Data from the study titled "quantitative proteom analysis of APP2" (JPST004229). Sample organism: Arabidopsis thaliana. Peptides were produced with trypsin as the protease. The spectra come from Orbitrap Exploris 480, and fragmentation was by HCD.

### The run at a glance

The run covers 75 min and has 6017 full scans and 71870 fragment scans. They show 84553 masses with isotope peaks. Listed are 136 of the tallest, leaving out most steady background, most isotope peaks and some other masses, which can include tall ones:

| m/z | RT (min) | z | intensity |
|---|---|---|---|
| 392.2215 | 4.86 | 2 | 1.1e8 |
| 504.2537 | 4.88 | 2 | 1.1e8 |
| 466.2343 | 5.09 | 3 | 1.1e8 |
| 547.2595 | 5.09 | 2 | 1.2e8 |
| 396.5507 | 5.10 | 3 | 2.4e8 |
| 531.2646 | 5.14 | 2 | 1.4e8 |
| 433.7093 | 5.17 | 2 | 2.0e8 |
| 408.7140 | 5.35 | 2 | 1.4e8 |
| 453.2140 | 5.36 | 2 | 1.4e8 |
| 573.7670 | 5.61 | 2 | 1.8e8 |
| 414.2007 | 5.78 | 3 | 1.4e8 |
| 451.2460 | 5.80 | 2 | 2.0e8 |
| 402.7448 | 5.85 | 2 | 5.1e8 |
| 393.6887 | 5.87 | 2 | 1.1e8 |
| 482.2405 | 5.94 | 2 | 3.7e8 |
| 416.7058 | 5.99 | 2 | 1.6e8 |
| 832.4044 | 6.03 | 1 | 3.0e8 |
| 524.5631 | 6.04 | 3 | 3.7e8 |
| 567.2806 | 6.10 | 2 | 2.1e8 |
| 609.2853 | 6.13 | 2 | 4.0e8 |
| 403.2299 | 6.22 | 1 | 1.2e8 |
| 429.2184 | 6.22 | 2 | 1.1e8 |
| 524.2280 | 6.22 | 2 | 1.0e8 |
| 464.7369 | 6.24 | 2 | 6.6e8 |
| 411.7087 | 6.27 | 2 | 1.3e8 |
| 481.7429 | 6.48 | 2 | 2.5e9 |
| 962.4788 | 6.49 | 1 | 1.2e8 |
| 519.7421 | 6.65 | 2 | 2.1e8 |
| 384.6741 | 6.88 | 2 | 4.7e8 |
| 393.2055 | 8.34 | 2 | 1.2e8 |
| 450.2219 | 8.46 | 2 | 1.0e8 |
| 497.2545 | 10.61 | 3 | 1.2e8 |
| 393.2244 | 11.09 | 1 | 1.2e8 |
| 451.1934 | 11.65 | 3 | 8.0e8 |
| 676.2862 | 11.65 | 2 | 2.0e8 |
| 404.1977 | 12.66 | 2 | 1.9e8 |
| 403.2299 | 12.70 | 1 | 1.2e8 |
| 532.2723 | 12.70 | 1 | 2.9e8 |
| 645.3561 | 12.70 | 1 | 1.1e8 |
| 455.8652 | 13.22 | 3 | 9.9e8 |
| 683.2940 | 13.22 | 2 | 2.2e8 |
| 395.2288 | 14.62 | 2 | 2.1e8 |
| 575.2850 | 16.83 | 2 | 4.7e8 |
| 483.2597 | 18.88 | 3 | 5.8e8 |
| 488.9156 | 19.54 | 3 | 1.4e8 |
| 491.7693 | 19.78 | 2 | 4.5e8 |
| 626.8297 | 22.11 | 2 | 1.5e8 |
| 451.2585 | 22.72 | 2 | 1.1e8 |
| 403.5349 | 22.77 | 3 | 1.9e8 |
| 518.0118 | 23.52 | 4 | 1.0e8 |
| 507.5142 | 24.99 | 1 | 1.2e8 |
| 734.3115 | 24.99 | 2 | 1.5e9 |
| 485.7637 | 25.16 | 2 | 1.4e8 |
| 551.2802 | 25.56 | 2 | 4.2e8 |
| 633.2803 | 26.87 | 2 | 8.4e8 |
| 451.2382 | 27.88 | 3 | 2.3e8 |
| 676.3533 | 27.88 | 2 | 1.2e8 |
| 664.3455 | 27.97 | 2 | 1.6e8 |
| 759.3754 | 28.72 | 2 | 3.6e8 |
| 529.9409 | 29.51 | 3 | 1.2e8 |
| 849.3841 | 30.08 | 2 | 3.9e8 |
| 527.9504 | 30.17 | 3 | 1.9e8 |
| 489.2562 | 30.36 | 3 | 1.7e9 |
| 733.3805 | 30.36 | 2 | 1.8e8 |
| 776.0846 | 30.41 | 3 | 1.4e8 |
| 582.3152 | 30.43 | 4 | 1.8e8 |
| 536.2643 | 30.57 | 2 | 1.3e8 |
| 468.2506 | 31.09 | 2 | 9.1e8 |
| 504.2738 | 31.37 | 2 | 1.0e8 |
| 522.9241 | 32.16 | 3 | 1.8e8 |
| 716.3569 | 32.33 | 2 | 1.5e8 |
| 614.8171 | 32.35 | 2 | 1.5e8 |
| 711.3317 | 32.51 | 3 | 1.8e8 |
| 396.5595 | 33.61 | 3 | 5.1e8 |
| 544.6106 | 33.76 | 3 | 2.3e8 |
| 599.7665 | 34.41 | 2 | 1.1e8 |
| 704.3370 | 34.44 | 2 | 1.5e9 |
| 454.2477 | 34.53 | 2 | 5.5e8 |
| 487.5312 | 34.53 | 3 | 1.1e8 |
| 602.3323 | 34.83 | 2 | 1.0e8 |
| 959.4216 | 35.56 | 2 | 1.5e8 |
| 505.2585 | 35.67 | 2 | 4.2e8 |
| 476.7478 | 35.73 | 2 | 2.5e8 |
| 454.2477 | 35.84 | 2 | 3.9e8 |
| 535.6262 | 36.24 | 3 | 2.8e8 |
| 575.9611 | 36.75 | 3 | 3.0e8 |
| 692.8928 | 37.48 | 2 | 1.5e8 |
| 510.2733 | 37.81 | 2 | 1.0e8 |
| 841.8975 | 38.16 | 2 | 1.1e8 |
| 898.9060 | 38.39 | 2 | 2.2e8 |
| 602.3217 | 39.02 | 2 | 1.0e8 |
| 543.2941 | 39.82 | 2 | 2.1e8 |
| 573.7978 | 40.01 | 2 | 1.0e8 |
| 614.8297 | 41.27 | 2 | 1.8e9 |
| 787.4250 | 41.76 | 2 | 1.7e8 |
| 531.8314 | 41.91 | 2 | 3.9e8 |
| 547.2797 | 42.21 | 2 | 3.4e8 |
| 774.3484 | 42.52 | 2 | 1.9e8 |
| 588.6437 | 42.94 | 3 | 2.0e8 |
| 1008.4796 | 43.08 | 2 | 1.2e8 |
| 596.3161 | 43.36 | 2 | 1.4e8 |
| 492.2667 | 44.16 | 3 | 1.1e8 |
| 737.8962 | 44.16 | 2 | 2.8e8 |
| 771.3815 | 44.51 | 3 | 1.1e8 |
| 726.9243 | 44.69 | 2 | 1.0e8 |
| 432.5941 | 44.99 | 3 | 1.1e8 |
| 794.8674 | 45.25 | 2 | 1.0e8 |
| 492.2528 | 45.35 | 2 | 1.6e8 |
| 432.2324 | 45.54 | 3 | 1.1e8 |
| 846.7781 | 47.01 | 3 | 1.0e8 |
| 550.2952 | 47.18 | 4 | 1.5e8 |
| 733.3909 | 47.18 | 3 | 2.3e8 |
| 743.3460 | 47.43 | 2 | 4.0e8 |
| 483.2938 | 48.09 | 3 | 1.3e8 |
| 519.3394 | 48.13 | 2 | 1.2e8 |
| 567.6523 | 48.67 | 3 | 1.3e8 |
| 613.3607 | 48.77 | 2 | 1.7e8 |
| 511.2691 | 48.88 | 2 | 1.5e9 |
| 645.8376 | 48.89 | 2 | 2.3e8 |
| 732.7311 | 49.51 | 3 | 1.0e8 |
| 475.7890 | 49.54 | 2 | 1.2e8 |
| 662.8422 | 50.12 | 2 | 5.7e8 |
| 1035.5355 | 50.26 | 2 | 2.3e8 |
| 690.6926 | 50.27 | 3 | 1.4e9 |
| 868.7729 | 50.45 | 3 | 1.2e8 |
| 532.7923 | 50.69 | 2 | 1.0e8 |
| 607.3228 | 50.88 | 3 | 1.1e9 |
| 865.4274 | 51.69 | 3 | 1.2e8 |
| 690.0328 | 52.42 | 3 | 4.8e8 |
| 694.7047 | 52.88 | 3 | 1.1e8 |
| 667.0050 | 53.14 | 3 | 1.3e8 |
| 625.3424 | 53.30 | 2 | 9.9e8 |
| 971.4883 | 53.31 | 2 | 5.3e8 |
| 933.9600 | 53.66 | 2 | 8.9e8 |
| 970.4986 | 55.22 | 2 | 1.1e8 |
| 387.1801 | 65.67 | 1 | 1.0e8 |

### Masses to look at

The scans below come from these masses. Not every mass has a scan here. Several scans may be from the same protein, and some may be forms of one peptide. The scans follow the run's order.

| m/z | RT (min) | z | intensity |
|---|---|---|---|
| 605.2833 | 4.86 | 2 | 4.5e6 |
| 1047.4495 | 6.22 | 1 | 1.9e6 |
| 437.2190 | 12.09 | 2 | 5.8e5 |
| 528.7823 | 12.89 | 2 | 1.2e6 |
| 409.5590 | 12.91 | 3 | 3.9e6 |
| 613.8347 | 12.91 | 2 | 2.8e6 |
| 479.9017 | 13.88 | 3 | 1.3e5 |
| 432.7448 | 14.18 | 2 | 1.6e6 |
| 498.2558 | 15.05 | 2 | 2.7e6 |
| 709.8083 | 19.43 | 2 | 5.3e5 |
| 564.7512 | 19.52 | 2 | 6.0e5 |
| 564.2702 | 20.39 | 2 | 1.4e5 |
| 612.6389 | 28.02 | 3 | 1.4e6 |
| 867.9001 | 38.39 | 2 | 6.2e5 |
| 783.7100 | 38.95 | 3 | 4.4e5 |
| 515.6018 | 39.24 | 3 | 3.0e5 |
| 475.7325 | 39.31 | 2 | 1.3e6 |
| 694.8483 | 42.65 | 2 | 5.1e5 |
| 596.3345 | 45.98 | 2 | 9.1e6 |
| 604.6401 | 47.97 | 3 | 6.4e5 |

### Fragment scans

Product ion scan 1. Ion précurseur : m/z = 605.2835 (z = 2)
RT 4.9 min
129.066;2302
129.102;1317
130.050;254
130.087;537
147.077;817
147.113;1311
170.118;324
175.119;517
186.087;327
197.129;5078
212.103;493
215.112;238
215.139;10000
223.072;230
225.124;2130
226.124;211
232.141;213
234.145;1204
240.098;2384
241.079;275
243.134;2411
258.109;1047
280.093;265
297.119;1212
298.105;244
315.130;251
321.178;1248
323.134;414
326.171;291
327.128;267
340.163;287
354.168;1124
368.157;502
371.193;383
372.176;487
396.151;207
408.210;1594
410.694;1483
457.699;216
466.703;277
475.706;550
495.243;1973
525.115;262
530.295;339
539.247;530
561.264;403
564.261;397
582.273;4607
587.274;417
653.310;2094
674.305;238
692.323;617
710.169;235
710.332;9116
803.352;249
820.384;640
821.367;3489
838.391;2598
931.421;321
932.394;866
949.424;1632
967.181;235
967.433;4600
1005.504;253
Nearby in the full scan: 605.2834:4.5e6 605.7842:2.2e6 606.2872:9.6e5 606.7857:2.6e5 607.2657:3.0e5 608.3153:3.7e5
Top candidate: EIEQGASSSSSK (very high)
Protein: Probable pyridoxal 5'-phosphate synthase subunit PDX2 (PDX2, Q8LAD0)
Peak identities:
ion	m/z
y1	147.113
y2	234.145
y3	321.178
y4	408.210
y5	495.243
y6	582.273
y7	653.310
y8	710.332
y9	838.391
y10	967.433
b2	243.134
b3	372.176
y1-H2O	129.102
y1-NH3	130.087
y6-H2O	564.261
y8-H2O	692.323
y9-H2O	820.384
y9-NH3	821.367
y9-H2O 2+	410.694
y10-H2O	949.424
y10-NH3 2+	475.706
b2-H2O	225.124
b3-H2O	354.168
b5-H2O	539.247
a2	215.139
int. GA	129.066
int. QG	186.087
int. EQ-H2O	240.098
int. EQ	258.109
int. EQG-H2O	297.119
int. EQG	315.130
int. IEQ	371.193

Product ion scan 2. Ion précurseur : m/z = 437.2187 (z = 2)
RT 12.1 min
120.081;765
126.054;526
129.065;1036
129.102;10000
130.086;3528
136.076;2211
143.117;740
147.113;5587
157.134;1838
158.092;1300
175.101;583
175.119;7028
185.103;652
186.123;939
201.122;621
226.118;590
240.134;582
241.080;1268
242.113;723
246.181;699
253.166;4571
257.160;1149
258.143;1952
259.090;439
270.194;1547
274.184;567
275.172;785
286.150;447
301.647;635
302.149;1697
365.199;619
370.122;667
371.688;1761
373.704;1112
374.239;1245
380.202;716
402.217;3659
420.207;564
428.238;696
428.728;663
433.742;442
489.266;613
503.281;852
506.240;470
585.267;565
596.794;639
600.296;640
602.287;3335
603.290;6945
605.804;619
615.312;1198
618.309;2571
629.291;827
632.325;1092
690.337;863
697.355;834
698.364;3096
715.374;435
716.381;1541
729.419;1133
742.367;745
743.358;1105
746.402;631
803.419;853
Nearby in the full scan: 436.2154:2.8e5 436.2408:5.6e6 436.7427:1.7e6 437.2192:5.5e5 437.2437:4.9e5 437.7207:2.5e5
Top candidate: (+42.01)-AQEEVQK (very high)
Protein: Patellin-1 (PATL1, Q56WK6)
Peak identities:
ion	m/z
y1	147.113
y2	275.172
y3	374.239
y4	503.281
y5	632.325
b2	242.113
y1-H2O	129.102
y1-NH3	130.086
y2-H2O	257.160
y2-NH3	258.143
y6-H2O	742.367
y6-NH3	743.358
y6-H2O 2+	371.688

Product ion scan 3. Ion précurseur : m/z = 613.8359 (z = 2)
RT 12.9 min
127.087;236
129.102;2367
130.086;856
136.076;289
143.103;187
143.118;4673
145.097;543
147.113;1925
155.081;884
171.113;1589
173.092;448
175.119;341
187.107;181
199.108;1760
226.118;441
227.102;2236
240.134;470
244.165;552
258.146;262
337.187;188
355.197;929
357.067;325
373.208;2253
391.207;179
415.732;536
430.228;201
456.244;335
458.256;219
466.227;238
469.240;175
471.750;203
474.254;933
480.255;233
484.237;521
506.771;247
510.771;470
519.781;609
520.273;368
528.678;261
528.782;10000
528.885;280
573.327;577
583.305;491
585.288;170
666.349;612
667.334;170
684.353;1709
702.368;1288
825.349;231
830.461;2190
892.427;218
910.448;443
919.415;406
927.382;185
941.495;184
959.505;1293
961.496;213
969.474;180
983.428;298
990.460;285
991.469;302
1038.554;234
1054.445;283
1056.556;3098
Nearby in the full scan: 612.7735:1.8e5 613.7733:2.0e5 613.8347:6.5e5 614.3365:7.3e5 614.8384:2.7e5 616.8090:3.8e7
Top candidate: AVPEKEVTPEK (very high)
Protein: Patellin-1 (PATL1, Q56WK6)
Peak identities:
ion	m/z
y1	147.113
y3	373.208
y4	474.254
y5	573.327
y6	702.368
y7	830.461
y7 2+	415.732
y8	959.505
y8 2+	480.255
y9	1056.556
y9 2+	528.782
b2	171.113
y1-H2O	129.102
y1-NH3	130.086
y2-H2O	258.146
y3-H2O	355.197
y4-H2O	456.244
y6-H2O	684.353
y8-H2O	941.495
y9-H2O	1038.554
y9-H2O 2+	519.781
y9-NH3 2+	520.273
a2	143.118
int. TP	199.108
int. PE	227.102
int. PEKE	484.237
int. PEKEV	583.305

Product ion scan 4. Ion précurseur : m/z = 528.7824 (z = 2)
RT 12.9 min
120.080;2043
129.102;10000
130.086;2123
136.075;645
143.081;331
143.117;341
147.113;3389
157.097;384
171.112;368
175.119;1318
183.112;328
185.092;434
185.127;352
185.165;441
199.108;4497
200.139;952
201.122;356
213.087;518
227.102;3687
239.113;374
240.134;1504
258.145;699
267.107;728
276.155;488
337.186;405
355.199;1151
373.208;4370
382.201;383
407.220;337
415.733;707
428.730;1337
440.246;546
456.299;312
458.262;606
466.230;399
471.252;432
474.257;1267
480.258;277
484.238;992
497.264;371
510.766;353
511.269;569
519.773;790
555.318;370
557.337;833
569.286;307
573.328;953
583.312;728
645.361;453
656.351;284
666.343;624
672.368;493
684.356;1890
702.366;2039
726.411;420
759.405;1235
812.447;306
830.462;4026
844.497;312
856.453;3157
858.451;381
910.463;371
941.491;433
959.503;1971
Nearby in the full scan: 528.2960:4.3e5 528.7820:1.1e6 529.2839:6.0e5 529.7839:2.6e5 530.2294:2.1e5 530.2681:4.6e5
Against scan 3, this peptide measures about 170.11 Da lighter. The two peak together, so the shorter may have broken off the longer in the ion source. Recurring here: scan 3's y3, y4, y5, y6, y7, y7 2+, y8 and y8 2+.
Top candidate: PEKEVTPEK (very high)
Protein: Patellin-1 (PATL1, Q56WK6)
Peak identities:
ion	m/z
y1	147.113
y2	276.155
y3	373.208
y4	474.257
y5	573.328
y6	702.366
y7	830.462
y7 2+	415.733
y8	959.503
y8 2+	480.258
b2	227.102
b3	355.199
b4	484.238
b5	583.312
b6	684.356
b8	910.463
y1-H2O	129.102
y1-NH3	130.086
y2-H2O	258.145
y5-H2O	555.318
y7-H2O	812.447
y7-NH3 2+	407.220
y8-H2O	941.491
y8-H2O 2+	471.252
b3-H2O	337.186
b4-H2O	466.230
b6-H2O	666.343
b7-H2O 2+	382.201
a2	199.108
precursor-H2O 2+	519.773
int. VT-H2O	183.112
int. VT	201.122
int. KEVT	458.262

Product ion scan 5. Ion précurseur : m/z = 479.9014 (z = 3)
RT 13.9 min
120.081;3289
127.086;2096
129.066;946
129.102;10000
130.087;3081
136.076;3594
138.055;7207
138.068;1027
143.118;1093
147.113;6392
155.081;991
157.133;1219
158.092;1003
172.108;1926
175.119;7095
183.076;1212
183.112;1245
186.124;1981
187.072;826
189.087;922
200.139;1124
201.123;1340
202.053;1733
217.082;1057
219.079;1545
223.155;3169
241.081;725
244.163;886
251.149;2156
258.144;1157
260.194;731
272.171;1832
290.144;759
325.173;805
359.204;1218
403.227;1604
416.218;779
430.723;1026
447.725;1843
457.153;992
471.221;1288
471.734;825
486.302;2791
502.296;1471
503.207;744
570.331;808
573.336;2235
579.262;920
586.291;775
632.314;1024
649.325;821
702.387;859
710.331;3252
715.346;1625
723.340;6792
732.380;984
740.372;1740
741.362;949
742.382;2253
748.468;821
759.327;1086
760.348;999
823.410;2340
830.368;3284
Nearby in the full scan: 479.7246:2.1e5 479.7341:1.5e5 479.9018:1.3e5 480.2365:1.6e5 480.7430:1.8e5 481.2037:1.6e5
Top candidate: no reliable match

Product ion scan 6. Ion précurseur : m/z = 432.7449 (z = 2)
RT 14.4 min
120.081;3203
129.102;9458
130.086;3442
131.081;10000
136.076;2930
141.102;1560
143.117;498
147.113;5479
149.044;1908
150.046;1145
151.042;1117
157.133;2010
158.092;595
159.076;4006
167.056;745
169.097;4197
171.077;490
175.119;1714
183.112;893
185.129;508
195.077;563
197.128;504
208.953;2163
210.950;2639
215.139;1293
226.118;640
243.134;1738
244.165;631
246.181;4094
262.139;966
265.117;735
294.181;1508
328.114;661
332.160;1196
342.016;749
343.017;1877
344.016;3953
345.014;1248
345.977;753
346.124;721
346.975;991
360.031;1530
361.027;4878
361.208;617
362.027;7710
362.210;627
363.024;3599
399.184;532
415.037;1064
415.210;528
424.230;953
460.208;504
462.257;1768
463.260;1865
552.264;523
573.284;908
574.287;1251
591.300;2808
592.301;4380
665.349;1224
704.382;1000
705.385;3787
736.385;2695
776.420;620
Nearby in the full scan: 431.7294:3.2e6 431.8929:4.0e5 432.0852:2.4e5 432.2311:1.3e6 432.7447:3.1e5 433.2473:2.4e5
Top candidate: KALEEFK (very high)
Protein: Patellin-1 (PATL1, Q56WK6)
Peak identities:
ion	m/z
y1	147.113
y2	294.181
y4	552.264
y5	665.349
y6	736.385
y1-H2O	129.102
y1-NH3	130.086
b2-NH3	183.112
precursor-NH3 2+	424.230
imm(F)	120.081

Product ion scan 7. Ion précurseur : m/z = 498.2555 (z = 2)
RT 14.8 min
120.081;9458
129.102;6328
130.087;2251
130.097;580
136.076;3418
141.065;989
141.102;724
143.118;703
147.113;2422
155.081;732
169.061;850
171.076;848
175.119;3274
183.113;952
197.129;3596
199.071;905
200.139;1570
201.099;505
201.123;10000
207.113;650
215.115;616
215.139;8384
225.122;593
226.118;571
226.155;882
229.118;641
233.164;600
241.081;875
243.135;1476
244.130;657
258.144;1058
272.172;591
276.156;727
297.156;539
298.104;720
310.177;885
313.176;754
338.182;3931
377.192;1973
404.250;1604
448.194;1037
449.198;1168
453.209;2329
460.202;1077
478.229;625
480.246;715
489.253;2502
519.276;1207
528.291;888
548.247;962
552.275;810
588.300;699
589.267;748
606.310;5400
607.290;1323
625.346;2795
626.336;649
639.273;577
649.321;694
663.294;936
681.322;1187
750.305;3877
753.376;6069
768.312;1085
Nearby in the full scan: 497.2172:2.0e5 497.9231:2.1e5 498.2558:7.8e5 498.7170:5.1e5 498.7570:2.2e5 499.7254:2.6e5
Top candidate: ELFSDKEK (low); alternatively EIFSDKEK (low)
Mass alone cannot separate the I and L versions.
Protein: Patellin-1 (PATL1, Q56WK6) (or a close relative)
Peak identities for the first candidate:
ion	m/z
y1	147.113
y2	276.156
y3	404.250
y4	519.276
y5	606.310
y6	753.376
y6 2+	377.192
b2	243.135
y1-H2O	129.102
y1-NH3	130.087
y2-H2O	258.144
y5-H2O	588.300
b2-H2O	225.122
a2	215.139
precursor-H2O 2+	489.253
int. SDKE	460.202
int. FSDK	478.229
imm(F)	120.081

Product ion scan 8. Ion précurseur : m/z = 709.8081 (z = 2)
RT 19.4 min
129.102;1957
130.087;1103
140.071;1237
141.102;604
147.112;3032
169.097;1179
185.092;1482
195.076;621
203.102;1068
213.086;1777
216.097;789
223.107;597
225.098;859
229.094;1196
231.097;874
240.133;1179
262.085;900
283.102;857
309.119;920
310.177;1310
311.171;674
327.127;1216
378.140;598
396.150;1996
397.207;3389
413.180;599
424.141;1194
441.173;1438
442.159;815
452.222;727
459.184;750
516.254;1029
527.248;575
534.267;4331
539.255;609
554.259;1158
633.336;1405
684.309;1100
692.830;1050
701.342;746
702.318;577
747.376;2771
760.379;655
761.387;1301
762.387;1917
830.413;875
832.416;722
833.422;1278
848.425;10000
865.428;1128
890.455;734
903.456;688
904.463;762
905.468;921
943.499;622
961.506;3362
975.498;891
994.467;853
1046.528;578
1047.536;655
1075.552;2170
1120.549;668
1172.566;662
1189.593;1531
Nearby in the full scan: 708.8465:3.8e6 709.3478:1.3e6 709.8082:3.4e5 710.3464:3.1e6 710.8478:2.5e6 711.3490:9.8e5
Top candidate: M(+15.99)NYESSNELTSK (high)
Protein: Lon N-terminal domain-containing protein (At1g35340, A0A654EGZ9)
Peak identities:
ion	m/z
y1	147.112
y8	865.428
y9	994.467
b2	262.085
y1-H2O	129.102
y1-NH3	130.087
y7-H2O	760.379

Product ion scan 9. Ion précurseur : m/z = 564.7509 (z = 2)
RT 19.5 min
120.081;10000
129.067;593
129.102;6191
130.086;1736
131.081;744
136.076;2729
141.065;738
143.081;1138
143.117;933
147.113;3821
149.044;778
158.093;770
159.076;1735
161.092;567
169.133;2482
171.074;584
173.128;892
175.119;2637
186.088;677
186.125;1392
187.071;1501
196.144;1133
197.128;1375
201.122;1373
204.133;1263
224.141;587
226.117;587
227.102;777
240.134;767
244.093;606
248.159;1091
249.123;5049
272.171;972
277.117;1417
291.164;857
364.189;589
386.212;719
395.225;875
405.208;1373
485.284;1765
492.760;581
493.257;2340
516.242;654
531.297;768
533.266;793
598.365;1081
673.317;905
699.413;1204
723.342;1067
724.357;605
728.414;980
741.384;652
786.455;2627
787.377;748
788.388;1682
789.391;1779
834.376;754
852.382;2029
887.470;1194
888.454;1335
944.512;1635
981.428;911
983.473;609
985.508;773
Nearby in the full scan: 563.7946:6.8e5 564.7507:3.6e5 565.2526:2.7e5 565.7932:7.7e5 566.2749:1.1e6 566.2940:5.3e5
Top candidate: FEEW(+3.99)QNSGK (high)
Protein: Cellulose synthase (AT9943_LOCUS21233, A0A7G2FHE6)
Peak identities:
ion	m/z
y1	147.113
y2	204.133
y3	291.164
y4	405.208
y5	533.266
y6	723.342
y7	852.382
y8	981.428
b2	277.117
y1-H2O	129.102
y1-NH3	130.086
y2-H2O	186.125
y5-NH3	516.242
y7-H2O	834.376
a2	249.123
imm(F)	120.081

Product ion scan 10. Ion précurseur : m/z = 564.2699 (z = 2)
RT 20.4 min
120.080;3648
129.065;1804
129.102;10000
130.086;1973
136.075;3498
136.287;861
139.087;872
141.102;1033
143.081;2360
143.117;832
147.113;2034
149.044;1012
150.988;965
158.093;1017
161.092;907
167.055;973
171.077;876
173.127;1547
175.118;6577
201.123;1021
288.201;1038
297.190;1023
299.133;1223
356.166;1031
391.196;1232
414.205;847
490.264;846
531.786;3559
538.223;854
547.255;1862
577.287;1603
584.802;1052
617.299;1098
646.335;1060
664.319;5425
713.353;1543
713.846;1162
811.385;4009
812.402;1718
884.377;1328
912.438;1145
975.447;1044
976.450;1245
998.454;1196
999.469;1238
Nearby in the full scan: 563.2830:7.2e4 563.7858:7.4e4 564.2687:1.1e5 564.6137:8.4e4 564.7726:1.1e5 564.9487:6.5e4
Top candidate: GASTFSSVSER (very high)
Protein: Probable LRR receptor-like serine/threonine-protein kinase At1g53440 (At1g53440, C0LGG9)
Peak identities:
ion	m/z
y1	175.118
y3	391.196
y4	490.264
y5	577.287
y6	664.319
y7	811.385
y8	912.438
y9	999.469
b2	129.065
y1-NH3	158.093
b4-H2O	299.133
imm(F)	120.080

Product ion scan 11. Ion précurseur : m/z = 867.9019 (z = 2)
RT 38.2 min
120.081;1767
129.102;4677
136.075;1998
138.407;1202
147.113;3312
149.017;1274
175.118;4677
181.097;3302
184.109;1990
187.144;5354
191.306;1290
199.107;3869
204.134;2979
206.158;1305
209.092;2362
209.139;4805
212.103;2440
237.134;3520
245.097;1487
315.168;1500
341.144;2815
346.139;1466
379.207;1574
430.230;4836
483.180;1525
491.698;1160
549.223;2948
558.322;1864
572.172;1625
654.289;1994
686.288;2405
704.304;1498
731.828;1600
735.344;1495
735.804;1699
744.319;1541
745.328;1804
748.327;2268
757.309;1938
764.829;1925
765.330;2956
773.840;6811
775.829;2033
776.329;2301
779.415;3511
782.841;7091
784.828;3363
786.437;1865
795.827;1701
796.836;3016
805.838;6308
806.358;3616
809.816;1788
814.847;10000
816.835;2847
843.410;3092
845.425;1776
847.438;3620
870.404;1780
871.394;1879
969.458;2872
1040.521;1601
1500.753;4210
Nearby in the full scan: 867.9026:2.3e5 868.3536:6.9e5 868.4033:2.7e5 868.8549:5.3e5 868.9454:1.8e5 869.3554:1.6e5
Top candidate: EPPNEQAVLNM(+15.99)YEGK (high)
Protein: Prefoldin subunit 2 (PFD2, Q9LJ98)
Peak identities:
ion	m/z
y1	147.113
y2	204.134
y6	757.309
y7	870.404
y8	969.458
y9	1040.521
y1-H2O	129.102
y3-H2O	315.168
b2-H2O	209.092
b5-H2O	549.223
b7-H2O	748.327
a2	199.107
imm(Y)	136.075

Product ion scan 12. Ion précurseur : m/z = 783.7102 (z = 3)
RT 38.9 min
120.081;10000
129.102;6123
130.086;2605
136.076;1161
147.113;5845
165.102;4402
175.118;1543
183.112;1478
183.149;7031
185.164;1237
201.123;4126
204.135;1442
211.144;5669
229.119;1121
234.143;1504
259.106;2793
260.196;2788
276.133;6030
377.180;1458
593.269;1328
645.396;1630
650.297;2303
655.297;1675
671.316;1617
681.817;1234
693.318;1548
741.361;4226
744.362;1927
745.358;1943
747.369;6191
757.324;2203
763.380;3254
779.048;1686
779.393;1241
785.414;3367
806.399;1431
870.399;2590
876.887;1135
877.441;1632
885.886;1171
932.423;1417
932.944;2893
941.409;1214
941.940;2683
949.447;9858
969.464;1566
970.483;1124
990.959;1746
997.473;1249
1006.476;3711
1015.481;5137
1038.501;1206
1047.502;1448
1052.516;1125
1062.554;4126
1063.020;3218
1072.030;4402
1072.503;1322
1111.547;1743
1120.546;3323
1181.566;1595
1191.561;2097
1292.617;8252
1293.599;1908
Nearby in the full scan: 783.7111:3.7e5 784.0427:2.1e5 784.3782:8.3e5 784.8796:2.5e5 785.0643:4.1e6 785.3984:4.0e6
Against scan 11, the neutral mass is about 614.32 Da heavier. Shared peaks include that scan's y1, y2, y6, y7 and y8.
Top candidate: SGSGGLREPPNEQAVLNM(+15.99)YEGK (high)
Protein: Prefoldin subunit 2 (PFD2, Q9LJ98)
Peak identities:
ion	m/z
y1	147.113
y2	204.135
y6	757.324
y7	870.399
y8	969.464
b8	744.362
b11	1052.516
b12	1181.566
y1-H2O	129.102
y1-NH3	130.086
y6-CH4SO	693.318
y7-CH4SO	806.399
b14-H2O 2+	681.817
imm(Y)	136.076
Probable second peptide in the scan: FQTEIGELGTEESK, 2+, precursor 784.38. Ions: y2 234.143, b2 276.133, b3 377.180, y6 650.297, y7 763.380, y9 949.447, y12 1292.617

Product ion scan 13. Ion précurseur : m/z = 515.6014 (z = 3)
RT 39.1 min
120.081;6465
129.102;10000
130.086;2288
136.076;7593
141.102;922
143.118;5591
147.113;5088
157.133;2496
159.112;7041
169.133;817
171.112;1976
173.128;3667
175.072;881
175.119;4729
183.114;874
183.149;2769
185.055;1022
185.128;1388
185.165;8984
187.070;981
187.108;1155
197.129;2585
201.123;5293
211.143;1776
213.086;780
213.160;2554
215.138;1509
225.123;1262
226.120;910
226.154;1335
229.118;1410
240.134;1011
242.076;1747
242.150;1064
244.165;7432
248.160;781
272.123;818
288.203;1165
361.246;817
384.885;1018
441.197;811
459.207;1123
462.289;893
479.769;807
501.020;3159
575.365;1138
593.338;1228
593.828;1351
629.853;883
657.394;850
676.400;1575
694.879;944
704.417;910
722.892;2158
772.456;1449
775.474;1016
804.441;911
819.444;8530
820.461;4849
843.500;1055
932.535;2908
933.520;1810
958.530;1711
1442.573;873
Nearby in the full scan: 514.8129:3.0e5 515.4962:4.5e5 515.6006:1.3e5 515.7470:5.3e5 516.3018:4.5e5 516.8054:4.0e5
Top candidate: DSGVDIDAGAELVKR (high)
Protein: Phosphoribosylformylglycinamidine cyclo-ligase, chloroplastic (PUR5, Q05728)
Peak identities:
ion	m/z
y1	175.119
y7	772.456
y8	843.500
y9	958.530
y9 2+	479.769
y11 2+	593.828
b2-H2O	185.055
b3-H2O	242.076
a2	175.072
Probable second peptide in the scan: VLDELTLTK, 2+, precursor 516.30. Ions: y1 147.113, b2 213.160, y2 248.160, y3 361.246, y4 462.289, y6 704.417, y7 819.444, y8 932.535

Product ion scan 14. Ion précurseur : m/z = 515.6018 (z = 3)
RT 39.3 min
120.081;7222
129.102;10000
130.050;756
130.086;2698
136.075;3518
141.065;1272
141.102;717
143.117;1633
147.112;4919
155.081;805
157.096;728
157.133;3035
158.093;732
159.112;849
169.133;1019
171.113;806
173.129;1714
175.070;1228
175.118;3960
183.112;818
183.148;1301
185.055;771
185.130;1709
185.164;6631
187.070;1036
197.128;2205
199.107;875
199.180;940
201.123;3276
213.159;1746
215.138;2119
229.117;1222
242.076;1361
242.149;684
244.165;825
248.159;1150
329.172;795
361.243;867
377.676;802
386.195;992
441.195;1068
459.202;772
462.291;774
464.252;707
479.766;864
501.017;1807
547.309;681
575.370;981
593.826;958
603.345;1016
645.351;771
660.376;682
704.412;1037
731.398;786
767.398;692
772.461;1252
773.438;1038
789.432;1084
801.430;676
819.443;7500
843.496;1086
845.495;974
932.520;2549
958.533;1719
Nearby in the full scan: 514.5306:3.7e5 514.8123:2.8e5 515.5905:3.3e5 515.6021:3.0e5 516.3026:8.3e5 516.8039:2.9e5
The same precursor as scan 13 and at about the same time. Recurring here: that scan's y1, y7, y8, y9, y9 2+ and y11 2+.
Top candidate: DSGVDIDAGAELVKR (high)
Protein: Phosphoribosylformylglycinamidine cyclo-ligase, chloroplastic (PUR5, Q05728)
Peak identities:
ion	m/z
y1	175.118
y7	772.461
y8	843.496
y9	958.533
y9 2+	479.766
y11 2+	593.826
y1-NH3	158.093
b2-H2O	185.055
b3-H2O	242.076
a2	175.070
Probable second peptide in the scan: VLDELTLTK, 2+, precursor 516.30. Ions: y1 147.112, b2 213.159, y2 248.159, y3 361.243, y4 462.291, y5 575.370, y6 704.412, y7 819.443, y8 932.520

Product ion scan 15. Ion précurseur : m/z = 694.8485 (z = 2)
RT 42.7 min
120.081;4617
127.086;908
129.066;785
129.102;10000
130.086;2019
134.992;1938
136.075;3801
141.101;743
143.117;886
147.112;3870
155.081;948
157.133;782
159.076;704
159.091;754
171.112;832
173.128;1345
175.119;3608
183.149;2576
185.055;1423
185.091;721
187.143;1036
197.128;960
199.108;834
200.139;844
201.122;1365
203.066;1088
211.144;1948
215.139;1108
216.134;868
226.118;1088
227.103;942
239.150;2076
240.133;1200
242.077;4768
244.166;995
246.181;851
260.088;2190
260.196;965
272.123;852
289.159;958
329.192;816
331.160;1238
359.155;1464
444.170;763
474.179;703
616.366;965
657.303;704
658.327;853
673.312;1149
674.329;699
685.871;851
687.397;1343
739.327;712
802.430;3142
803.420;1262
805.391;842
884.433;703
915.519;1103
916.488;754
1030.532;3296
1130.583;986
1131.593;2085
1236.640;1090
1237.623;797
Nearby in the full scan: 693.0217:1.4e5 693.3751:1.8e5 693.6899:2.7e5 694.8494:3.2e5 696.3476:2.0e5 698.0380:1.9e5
Compared with scan 13, this peptide measures about 156.10 Da lighter. Moved by the same mass: scan 13's y7 to 616.366 (y6 here), y8 to 687.397 (y7 here), y9 to 802.430 (y8 here).
Top candidate: DSGVDIDAGAELVK (very high)
Protein: Phosphoribosylformylglycinamidine cyclo-ligase, chloroplastic (PUR5, Q05728)
Peak identities:
ion	m/z
y1	147.112
y2	246.181
y6	616.366
y7	687.397
y8	802.430
y9	915.519
y10	1030.532
b2	203.066
b3	260.088
b4	359.155
b5	474.179
y1-H2O	129.102
y1-NH3	130.086
b2-H2O	185.055
b3-H2O	242.077
a4	331.160
int. GVD	272.123

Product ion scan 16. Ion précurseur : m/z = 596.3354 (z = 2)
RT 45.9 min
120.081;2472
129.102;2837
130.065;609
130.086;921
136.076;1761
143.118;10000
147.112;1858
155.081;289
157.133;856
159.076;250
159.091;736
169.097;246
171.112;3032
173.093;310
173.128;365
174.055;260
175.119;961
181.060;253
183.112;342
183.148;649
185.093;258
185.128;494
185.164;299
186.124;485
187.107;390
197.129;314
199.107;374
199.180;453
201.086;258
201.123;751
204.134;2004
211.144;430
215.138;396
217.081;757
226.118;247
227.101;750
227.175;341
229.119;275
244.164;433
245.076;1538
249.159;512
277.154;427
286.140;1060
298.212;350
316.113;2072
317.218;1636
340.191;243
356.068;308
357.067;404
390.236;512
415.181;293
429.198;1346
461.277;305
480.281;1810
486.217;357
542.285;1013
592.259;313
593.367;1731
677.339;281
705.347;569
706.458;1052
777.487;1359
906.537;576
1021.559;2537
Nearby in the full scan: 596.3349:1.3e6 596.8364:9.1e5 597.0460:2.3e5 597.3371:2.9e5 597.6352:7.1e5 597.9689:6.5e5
Top candidate: AVDEAILYLGK (very high)
Protein: Cellulose synthase (AT9943_LOCUS21233, A0A7G2FHE6)
Peak identities:
ion	m/z
y1	147.112
y2	204.134
y3	317.218
y4	480.281
y5	593.367
y7	777.487
y8	906.537
y9	1021.559
b2	171.112
b3	286.140
b4	415.181
b5	486.217
y1-H2O	129.102
y1-NH3	130.086
y2-H2O	186.124
y2-NH3	187.107
a2	143.118
int. AI-CO	157.133
int. EA-CO	173.093
int. AI	185.128
int. IL-CO	199.180
int. EA	201.086
int. DE-CO	217.081
int. IL	227.175
int. DE	245.076
int. LY-CO	249.159
int. LY	277.154
int. AIL	298.212
int. DEA	316.113
int. ILY	390.236
int. DEAI	429.198
int. AILY	461.277
imm(Y)	136.076

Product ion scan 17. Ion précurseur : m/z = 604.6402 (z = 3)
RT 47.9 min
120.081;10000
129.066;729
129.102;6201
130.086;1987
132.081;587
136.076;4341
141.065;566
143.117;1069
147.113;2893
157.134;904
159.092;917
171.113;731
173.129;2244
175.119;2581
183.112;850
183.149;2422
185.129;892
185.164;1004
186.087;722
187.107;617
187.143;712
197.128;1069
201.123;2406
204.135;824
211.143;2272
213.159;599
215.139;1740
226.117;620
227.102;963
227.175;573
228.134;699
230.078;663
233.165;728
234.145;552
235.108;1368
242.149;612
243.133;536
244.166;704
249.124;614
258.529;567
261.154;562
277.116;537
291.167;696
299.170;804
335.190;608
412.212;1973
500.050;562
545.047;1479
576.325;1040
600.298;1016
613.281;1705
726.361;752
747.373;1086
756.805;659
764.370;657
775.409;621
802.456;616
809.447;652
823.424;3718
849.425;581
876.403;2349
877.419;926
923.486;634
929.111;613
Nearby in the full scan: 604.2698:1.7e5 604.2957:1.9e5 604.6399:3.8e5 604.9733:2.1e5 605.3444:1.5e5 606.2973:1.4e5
Top candidate: KENLDFELPLYDTSK (very high)
Protein: Lycopene beta cyclase, chloroplastic (LCY1, Q38933)
Peak identities:
ion	m/z
y1	147.113
y2	234.145
y3	335.190
y5	613.281
y6	726.361
y7	823.424
y7 2+	412.212
b5	600.298
b6	747.373
b7	876.403
y1-H2O	129.102
y1-NH3	130.086
y3-H2O 2+	159.092
imm(F)	120.081
imm(Y)	136.076

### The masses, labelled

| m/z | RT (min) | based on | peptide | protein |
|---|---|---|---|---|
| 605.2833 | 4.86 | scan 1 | EIEQGASSSSSK | PDX2 |
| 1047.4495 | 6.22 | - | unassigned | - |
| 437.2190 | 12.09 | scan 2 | (+42.01)-AQEEVQK | PATL1 |
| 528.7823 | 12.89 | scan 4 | PEKEVTPEK | PATL1 |
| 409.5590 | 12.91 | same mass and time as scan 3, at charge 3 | AVPEKEVTPEK | PATL1 |
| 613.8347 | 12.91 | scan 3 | AVPEKEVTPEK | PATL1 |
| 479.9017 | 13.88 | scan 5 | unassigned | - |
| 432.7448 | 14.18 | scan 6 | KALEEFK | PATL1 |
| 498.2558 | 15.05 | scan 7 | ELFSDKEK (I or L uncertain) | PATL1 (or a close relative) |
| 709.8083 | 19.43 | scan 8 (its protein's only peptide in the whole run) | M(+15.99)NYESSNELTSK | Lon N-terminal domain-containing protein (A0A654EGZ9) (rests on one peptide) |
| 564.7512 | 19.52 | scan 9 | FEEW(+3.99)QNSGK | Cellulose synthase (A0A7G2FHE6) |
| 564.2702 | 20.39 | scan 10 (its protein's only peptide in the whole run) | GASTFSSVSER | At1g53440 (rests on one peptide) |
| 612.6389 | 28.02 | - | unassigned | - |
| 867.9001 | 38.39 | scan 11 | EPPNEQAVLNM(+15.99)YEGK | PFD2 |
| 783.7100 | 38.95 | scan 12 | SGSGGLREPPNEQAVLNM(+15.99)YEGK | PFD2 |
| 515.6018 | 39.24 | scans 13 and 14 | DSGVDIDAGAELVKR | PUR5 |
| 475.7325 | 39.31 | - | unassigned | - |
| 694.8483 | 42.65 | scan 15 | DSGVDIDAGAELVK | PUR5 |
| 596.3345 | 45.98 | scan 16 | AVDEAILYLGK | Cellulose synthase (A0A7G2FHE6) |
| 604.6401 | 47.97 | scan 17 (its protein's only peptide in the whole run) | KENLDFELPLYDTSK | LCY1 (rests on one peptide) |

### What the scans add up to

- Scans 2, 3, 4, 6 and 7: 5 peptides of Patellin-1 (PATL1, Q56WK6). These scans cover residues 2-8, 49-59, 95-101 and 330-337 of its 573 residues. 1 of the peptides could also come from a close relative.
- Scans 9 and 16: 2 peptides of Cellulose synthase (AT9943_LOCUS21233, A0A7G2FHE6). These scans cover residues 98-108 and 153-161 of its 1409 residues.
- Scans 11 and 12: 2 peptides of Prefoldin subunit 2 (PFD2, Q9LJ98). These scans cover residues 5-26 of its 148 residues.
- Scans 13, 14 and 15: 2 peptides of Phosphoribosylformylglycinamidine cyclo-ligase, chloroplastic (PUR5, Q05728). These scans cover residues 70-84 of its 389 residues.